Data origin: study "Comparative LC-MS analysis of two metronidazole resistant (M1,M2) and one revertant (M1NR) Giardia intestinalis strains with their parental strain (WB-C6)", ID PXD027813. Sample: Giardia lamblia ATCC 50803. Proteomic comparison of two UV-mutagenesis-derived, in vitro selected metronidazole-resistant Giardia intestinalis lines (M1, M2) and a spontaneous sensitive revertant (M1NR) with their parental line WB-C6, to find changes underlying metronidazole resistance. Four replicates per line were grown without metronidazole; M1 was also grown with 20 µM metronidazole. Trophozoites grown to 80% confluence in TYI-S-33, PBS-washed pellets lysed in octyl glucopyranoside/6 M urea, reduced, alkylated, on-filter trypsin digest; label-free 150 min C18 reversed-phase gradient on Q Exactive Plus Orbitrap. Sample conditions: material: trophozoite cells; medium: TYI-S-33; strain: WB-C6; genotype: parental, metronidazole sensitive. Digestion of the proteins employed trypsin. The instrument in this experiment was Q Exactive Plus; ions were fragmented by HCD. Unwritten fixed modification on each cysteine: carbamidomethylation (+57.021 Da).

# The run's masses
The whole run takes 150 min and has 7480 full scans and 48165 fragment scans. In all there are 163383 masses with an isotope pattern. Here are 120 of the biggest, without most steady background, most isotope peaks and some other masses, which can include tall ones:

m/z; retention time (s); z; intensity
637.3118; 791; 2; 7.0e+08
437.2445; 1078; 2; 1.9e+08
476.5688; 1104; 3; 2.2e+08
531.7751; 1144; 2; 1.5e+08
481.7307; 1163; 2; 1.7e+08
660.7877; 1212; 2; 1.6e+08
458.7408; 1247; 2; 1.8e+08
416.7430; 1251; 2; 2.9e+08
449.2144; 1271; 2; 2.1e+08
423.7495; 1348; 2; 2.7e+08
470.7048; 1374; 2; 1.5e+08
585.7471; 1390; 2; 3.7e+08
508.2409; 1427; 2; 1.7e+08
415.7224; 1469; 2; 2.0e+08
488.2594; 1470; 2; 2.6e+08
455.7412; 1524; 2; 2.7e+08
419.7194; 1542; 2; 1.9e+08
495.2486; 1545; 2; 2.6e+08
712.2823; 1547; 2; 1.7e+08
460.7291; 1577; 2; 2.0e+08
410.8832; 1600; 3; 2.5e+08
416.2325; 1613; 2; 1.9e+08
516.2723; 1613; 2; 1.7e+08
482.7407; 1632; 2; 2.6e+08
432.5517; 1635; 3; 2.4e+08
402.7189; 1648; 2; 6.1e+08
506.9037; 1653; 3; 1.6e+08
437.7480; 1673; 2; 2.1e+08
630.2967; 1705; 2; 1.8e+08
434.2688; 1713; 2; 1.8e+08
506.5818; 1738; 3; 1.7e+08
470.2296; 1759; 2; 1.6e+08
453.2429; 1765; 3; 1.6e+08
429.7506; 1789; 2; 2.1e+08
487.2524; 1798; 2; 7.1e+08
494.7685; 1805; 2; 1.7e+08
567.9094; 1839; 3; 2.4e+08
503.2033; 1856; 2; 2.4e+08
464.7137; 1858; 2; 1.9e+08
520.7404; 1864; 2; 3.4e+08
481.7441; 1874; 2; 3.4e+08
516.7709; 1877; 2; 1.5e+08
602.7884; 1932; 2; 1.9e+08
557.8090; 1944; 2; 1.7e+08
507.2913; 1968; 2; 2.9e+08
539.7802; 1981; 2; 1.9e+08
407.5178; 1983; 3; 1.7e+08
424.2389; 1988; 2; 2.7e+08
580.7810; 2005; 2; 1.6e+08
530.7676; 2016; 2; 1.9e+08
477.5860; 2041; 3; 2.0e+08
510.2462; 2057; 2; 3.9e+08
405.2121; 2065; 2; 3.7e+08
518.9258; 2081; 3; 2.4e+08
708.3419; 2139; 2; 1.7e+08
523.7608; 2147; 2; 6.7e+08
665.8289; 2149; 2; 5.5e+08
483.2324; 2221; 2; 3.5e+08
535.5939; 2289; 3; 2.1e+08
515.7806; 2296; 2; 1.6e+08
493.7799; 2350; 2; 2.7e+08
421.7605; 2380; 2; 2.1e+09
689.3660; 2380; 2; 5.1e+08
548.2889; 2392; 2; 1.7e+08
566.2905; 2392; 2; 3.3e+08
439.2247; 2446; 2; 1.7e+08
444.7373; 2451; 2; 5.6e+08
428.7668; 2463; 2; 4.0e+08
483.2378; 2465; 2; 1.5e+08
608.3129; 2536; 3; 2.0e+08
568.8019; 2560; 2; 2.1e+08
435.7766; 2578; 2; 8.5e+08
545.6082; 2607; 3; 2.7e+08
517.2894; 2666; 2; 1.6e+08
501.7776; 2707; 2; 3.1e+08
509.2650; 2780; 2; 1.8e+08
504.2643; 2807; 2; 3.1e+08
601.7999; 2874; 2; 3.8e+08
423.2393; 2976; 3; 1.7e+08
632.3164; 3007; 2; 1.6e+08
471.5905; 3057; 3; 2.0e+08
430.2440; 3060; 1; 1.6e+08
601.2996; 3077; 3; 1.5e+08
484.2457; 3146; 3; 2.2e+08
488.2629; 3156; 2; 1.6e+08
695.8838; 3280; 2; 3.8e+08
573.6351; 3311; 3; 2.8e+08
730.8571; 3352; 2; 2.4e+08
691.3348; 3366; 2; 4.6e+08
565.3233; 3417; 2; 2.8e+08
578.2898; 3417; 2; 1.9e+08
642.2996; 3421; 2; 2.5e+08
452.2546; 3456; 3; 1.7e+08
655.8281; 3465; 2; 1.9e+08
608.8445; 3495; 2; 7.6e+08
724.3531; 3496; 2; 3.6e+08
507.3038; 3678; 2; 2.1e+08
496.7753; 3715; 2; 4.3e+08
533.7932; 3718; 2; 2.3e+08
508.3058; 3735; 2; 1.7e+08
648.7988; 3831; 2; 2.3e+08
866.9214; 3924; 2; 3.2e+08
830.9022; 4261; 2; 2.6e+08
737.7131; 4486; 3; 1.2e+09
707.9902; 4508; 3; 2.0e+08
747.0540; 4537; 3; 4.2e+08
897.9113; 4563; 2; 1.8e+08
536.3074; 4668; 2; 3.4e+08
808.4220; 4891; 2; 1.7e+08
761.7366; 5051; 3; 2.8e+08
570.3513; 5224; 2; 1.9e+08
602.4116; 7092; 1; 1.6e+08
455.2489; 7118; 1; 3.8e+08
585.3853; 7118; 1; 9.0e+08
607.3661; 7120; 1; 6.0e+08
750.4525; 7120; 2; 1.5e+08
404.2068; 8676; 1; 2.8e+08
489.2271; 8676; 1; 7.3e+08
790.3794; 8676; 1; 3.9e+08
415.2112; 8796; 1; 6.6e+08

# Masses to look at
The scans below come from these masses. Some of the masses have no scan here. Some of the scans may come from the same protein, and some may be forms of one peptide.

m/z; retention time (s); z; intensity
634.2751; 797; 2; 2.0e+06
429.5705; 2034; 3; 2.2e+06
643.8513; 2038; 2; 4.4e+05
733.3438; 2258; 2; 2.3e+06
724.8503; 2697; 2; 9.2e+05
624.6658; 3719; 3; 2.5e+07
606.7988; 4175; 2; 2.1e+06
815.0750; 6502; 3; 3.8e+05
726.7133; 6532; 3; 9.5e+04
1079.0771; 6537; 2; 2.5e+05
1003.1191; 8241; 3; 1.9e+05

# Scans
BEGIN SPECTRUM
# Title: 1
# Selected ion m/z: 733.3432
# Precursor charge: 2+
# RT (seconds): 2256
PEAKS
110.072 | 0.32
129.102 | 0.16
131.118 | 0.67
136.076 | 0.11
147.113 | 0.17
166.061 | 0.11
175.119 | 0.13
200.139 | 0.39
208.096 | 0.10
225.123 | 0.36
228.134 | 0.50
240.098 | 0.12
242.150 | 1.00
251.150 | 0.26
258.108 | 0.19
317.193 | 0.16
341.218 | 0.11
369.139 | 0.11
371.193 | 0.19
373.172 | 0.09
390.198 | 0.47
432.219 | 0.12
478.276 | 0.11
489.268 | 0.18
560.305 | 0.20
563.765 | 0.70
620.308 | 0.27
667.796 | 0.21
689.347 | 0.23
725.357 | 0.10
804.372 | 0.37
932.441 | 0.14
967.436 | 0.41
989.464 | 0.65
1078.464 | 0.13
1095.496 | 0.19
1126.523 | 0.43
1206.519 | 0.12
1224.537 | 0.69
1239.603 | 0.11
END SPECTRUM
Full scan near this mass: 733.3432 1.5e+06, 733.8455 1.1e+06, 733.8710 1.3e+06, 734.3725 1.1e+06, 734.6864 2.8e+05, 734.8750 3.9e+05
Peak labels: {"y1 +K": 147.11, "y3 +NE": 390.20, "y4 +V": 489.27, "y5 +A": 560.31, "y6 +E": 689.35, "y7 +D": 804.37, "y8 +Y": 967.44, "y9 +Q": 1095.50, "y10 +E": 1224.54, "b2 +LQ": 242.15, "b3 +E": 371.19, "y1-H2O": 129.10, "y3-NH3": 373.17, "y9-NH3": 1078.46, "y10-H2O": 1206.52, "y11-H2O(2+)": 667.80, "b2-NH3": 225.12, "internal QE-H2O": 240.10, "internal QE": 258.11, "imm Y": 136.08}
Peptide candidates:
#1 LQEQYDEAVNEK	near certain, 99%
Apparently also in the isolation window: NIIHGSANLDDAAR [z=2] - y1 175.12, b2 228.13, y3 317.19, b3 341.22, y4 432.22, b4 478.28, y9 932.44, y10 989.46, y11 1126.52, y12 1239.60

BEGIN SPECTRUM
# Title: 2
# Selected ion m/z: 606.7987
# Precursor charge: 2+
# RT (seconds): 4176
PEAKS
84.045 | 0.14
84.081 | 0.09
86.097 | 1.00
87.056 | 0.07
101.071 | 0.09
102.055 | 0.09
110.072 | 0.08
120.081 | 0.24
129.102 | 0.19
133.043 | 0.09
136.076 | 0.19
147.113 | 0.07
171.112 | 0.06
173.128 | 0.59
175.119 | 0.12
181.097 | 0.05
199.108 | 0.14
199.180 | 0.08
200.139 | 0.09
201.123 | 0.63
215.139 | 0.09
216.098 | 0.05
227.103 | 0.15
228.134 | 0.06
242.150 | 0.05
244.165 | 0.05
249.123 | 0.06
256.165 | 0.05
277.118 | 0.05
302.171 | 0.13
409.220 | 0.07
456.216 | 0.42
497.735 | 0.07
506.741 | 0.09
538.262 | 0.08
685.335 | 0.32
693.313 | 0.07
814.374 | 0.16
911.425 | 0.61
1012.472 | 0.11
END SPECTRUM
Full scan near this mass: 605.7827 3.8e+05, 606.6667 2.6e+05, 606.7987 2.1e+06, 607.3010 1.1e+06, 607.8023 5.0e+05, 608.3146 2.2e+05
Peak labels: {"y1 +R": 175.12, "y3 +FS": 409.22, "y4 +E": 538.26, "y5 +F": 685.34, "y6 +E": 814.37, "y7 +P": 911.43, "y7(2+)": 456.22, "y8 +T": 1012.47, "y8(2+)": 506.74, "b2 +SL": 201.12, "b3 +T": 302.17, "y8-H2O(2+)": 497.74, "a2": 173.13, "internal TP-CO": 171.11, "internal TP-H2O": 181.10, "internal TP": 199.11, "internal LT": 215.14, "internal PE": 227.10, "internal EF-CO": 249.12, "internal EF": 277.12, "imm E-H2O": 84.05, "imm L/I": 86.10, "imm E": 102.06, "imm F": 120.08}
Peptide candidates:
#1 SLTPEFEFSR	near certain, 99%

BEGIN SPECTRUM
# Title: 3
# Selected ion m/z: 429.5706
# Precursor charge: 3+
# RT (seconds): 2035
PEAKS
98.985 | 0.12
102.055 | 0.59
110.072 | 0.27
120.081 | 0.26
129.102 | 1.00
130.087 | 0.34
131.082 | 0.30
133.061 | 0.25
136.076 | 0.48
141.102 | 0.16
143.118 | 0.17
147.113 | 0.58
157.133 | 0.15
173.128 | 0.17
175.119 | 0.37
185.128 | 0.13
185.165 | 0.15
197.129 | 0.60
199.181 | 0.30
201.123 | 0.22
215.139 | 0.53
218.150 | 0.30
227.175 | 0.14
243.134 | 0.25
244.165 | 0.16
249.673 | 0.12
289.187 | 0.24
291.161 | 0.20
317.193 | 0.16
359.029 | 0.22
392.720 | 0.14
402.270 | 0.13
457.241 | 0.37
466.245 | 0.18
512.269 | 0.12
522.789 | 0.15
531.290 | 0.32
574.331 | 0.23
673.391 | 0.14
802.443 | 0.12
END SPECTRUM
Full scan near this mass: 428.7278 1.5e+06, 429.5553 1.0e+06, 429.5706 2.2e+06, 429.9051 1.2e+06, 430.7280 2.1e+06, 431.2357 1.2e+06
Peak labels: {"y1 +K": 147.11, "y5": 574.33, "y7 +EV": 802.44, "y8(2+) +E": 466.25, "y9(2+) +L": 522.79, "b2 +EL": 243.13, "y1-H2O": 129.10, "y1-NH3": 130.09, "y7-H2O(2+)": 392.72, "y8-H2O(2+)": 457.24, "a1": 102.06, "a2": 215.14}
Peptide candidates:
#1 ELLEEVNANKK	near certain, 99%

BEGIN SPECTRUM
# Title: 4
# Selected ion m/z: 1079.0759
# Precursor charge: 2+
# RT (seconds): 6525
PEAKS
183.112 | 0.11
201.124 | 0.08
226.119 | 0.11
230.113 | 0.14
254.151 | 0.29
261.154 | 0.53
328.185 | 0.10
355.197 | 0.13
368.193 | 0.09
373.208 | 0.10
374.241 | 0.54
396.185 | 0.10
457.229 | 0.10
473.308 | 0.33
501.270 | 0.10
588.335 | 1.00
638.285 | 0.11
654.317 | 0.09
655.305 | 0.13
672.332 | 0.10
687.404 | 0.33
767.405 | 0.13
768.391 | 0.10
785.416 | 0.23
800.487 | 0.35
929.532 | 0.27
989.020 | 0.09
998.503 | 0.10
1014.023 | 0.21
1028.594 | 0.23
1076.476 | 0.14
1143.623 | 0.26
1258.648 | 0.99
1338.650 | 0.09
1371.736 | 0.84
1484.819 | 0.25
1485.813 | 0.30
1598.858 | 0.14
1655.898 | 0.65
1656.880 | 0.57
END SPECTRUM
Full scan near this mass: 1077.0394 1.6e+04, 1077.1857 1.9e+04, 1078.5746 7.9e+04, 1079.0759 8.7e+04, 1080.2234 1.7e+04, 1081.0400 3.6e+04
Peak labels: {"y2 +NK": 261.15, "y3 +L": 374.24, "y4 +V": 473.31, "y5 +D": 588.34, "y6 +V": 687.40, "y7 +L": 800.49, "y8 +E": 929.53, "y9 +V": 1028.59, "y10 +D": 1143.62, "y11 +D": 1258.65, "y12 +L": 1371.74, "y13 +L": 1484.82, "y14 +N": 1598.86, "y15 +G": 1655.90, "b2 +LS": 201.12, "b4 +AT": 373.21, "b5 +Q": 501.27, "b7 +GN": 672.33, "b8 +L": 785.42, "b2-H2O": 183.11, "b3-H2O": 254.15, "b4-H2O": 355.20, "b7-H2O": 654.32, "b7-NH3": 655.31, "b8-H2O": 767.41, "b8-NH3": 768.39, "b13-H2O": 1338.65, "internal TQ": 230.11, "internal LVD": 328.19, "internal LLDD": 457.23, "y13 iso1": 1485.81}
Peptide candidates:
#1 LSATQGNLLDDVELVDVLNK picked at isotope +1	near certain, 99%

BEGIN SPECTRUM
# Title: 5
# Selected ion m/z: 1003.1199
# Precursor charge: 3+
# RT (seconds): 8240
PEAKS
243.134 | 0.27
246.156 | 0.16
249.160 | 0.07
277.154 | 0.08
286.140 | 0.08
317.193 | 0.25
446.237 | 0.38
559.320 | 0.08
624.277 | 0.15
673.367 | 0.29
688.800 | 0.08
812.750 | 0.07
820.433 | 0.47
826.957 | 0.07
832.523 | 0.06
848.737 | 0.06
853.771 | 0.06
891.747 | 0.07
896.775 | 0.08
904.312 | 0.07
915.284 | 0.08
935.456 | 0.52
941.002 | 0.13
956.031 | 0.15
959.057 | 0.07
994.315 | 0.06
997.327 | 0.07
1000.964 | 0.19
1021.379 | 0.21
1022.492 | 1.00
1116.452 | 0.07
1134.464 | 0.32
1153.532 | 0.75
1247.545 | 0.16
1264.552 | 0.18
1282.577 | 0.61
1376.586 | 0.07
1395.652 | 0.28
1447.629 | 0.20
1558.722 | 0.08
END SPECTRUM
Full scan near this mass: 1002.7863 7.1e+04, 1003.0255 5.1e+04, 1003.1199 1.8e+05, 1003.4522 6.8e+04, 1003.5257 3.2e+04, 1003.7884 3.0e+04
Peak labels: {"y2 +AR": 246.16, "y3 +A": 317.19, "y4 +E": 446.24, "y5 +I": 559.32, "y6 +N": 673.37, "y7 +F": 820.43, "y8 +D": 935.46, "y9 +S": 1022.49, "y10 +M": 1153.53, "y11 +E": 1282.58, "y12 +L": 1395.65, "y13 +Y": 1558.72, "b3 +DGI": 286.14, "b9": 1021.38, "b10 +L": 1134.46, "b11 +L": 1247.55, "b12 +E": 1376.59, "b13 +A": 1447.63, "y11-H2O": 1264.55, "b10-H2O": 1116.45, "internal EL": 243.13, "internal YL-CO": 249.16, "internal YL": 277.15}
Peptide candidates:
#1 DGITDETCELLEAYLEMSDFNIEAAR picked at isotope +2	near certain, 99%

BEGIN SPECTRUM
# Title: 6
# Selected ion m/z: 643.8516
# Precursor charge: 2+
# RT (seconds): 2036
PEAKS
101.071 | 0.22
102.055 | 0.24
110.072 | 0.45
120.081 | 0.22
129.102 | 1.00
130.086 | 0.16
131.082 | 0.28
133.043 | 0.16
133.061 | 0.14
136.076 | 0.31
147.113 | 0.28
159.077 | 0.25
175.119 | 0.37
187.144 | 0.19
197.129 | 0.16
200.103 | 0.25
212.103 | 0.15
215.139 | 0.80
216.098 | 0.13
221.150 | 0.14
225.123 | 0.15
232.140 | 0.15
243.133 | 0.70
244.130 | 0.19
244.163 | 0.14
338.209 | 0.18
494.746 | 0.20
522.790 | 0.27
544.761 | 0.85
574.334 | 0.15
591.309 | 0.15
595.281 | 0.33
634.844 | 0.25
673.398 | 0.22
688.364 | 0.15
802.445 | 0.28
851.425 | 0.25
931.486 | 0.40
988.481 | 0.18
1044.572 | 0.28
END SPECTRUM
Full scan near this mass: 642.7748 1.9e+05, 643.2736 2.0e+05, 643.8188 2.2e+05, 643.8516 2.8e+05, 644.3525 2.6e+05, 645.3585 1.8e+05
The same neutral mass as scan 3, in a different charge state and at about the same time. Shared peaks include scan 3's b2, y1, y5, y7 and y9(2+).
Peak labels: {"y1 +K": 147.11, "y5": 574.33, "y6 +V": 673.40, "y7 +E": 802.45, "y8 +E": 931.49, "y9 +L": 1044.57, "y9(2+)": 522.79, "b2 +EL": 243.13, "y1-H2O": 129.10, "y1-NH3": 130.09, "b2-H2O": 225.12, "b3-H2O": 338.21, "a1": 102.06, "a2": 215.14, "p-H2O(2+)": 634.84}
Peptide candidates:
#1 ELLEEVNANKK	near certain, 99%

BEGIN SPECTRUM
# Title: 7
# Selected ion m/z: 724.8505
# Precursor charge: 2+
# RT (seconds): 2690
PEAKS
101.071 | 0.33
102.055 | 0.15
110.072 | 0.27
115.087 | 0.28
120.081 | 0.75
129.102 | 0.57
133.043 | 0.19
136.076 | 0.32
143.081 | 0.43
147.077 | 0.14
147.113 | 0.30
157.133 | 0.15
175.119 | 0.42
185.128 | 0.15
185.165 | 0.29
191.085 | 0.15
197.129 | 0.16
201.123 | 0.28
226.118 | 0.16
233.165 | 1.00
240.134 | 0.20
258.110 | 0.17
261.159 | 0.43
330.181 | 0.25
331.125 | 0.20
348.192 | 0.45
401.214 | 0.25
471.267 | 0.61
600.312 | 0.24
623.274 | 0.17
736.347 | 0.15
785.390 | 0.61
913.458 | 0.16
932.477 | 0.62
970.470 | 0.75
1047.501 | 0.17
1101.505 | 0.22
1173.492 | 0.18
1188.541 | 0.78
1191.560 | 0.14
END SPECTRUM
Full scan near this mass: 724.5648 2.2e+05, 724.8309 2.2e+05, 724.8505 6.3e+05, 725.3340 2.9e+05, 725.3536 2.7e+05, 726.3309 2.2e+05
Peak labels: {"y1 +R": 175.12, "y4 +PQA": 471.27, "y5 +E": 600.31, "y7 +GQ": 785.39, "y9 +GQ": 970.47, "y10 +M": 1101.51, "y11 +S": 1188.54, "b2 +FI": 261.16, "b3 +S": 348.19, "b3-H2O": 330.18, "a2": 233.17, "internal IS": 201.12, "internal PQ": 226.12, "internal QE": 258.11, "imm Q": 101.07, "imm E": 102.06, "imm F": 120.08}
Peptide candidates:
#1 FISMGQGQEPQAR	near certain, 99%

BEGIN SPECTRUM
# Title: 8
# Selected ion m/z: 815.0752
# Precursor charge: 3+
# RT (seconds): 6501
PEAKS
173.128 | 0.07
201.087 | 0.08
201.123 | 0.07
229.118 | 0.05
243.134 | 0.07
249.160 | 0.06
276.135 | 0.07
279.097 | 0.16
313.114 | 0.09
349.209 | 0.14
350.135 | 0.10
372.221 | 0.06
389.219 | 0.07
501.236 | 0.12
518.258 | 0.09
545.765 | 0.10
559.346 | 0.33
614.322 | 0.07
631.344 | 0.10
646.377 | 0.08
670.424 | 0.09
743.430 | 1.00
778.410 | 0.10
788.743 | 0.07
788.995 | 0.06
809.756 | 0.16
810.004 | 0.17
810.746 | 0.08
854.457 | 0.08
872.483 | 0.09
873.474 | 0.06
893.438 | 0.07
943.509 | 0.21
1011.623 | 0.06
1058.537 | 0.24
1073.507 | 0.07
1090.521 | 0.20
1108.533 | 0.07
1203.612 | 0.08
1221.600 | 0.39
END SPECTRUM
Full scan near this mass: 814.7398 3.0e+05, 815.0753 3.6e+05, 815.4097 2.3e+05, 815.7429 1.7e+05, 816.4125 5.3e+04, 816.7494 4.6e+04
Peak labels: {"y3 +TTK": 349.21, "y5 +PI": 559.35, "y6 +S": 646.38, "y7 +P": 743.43, "y7(2+)": 372.22, "y9 +AE": 943.51, "y10 +D": 1058.54, "b2 +QF": 276.14, "b3 +L": 389.22, "b4 +E": 518.26, "b5 +L": 631.34, "b6 +F": 778.41, "b7 +D": 893.44, "b9 +QS": 1108.53, "y8-H2O": 854.46, "b4-NH3": 501.24, "b5-NH3": 614.32, "b9-H2O": 1090.52, "b10-H2O": 1203.61, "p(2+)": 1221.60, "internal SI-CO": 173.13, "internal AE": 201.09, "internal SI": 201.12, "internal LE": 243.13, "internal YD": 279.10, "internal YDA": 350.14}
Peptide candidates:
#1 QFLELFDQSIYDAEPSPITTK picked at isotope +1	near certain, 99%

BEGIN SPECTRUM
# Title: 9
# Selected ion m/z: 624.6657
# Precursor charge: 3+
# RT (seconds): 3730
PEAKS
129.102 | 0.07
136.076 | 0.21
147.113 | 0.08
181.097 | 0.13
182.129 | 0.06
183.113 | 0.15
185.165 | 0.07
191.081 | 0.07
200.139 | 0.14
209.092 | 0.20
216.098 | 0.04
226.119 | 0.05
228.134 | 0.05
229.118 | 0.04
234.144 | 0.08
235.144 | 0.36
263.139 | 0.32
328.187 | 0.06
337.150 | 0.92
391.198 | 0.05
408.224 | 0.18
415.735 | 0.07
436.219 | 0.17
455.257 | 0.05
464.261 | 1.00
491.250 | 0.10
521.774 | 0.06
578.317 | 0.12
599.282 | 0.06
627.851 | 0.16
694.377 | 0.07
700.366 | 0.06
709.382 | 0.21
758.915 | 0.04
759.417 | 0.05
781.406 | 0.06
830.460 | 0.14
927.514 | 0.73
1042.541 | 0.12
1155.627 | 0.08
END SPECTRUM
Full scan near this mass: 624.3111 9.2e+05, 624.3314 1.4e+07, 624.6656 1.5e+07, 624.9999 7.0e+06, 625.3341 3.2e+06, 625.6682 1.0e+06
Peak labels: none
Peptide candidates: unassigned

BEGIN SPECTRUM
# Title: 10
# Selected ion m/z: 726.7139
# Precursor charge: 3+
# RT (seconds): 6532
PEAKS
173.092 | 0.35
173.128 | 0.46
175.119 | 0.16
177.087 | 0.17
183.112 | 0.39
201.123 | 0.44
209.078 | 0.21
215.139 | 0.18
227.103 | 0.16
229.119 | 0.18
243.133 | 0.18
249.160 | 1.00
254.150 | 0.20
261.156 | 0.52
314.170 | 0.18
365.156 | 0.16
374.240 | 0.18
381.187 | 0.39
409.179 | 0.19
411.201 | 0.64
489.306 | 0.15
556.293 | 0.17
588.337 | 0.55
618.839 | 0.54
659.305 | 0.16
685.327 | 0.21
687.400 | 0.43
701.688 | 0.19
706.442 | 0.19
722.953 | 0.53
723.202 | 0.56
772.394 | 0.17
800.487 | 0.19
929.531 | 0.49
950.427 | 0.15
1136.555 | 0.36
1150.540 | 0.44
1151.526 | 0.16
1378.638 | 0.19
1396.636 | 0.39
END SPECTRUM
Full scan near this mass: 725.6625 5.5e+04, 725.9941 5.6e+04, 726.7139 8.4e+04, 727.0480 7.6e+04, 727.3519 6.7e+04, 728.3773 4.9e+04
Peak labels: {"y2 +NK": 261.16, "y3 +L": 374.24, "y5 +DV": 588.34, "y6 +V": 687.40, "y7 +L": 800.49, "y8 +E": 929.53, "b2 +LS": 201.12, "b11": 1150.54, "b13 +VE": 1378.64, "b2-H2O": 183.11, "b3-H2O": 254.15, "a2": 173.13, "internal VDV": 314.17}
Peptide candidates:
#1 LSATQGNLLDDVELVDVLNK plus a sodium ion in place of a proton (+21.982 Da), site not determined	toss-up, 40%
#2 another sequence or form	toss-up, 60%

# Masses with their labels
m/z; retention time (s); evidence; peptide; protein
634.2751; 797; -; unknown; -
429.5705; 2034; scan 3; ELLEEVNANKK; Outer-arm dynein gamma (A0A644EYZ9)
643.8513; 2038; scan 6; ELLEEVNANKK; Outer-arm dynein gamma (A0A644EYZ9)
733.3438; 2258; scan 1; LQEQYDEAVNEK; Outer-arm dynein gamma (A0A644EYZ9)
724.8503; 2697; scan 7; FISMGQGQEPQAR; Outer-arm dynein gamma (A0A644EYZ9)
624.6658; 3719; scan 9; unknown; -
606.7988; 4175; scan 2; SLTPEFEFSR; Outer-arm dynein gamma (A0A644EYZ9)
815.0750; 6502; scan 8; QFLELFDQSIYDAEPSPITTK picked at isotope +1; Outer-arm dynein gamma (A0A644EYZ9)
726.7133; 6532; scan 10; LSATQGNLLDDVELVDVLNK with a sodium ion in place of a proton (+21.982 Da) (unlocalised) (only a guess); Outer-arm dynein gamma (A0A644EYZ9), if the peptide is right
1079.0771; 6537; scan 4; LSATQGNLLDDVELVDVLNK picked at isotope +1; Outer-arm dynein gamma (A0A644EYZ9)
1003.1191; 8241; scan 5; DGITDETCELLEAYLEMSDFNIEAAR picked at isotope +2; Outer-arm dynein gamma (A0A644EYZ9)

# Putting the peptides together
- Scans 1, 2, 3, 4, 5, 6, 7 and 8: 7 peptides of Outer-arm dynein gamma (GL50803_0016804B, A0A644EYZ9). These scans cover residues 1353-1378, 1442-1453, 1727-1737, 1750-1769, 1828-1848, 2055-2067 and 2315-2324 of its 2676 residues. Scan 10 may belong here too.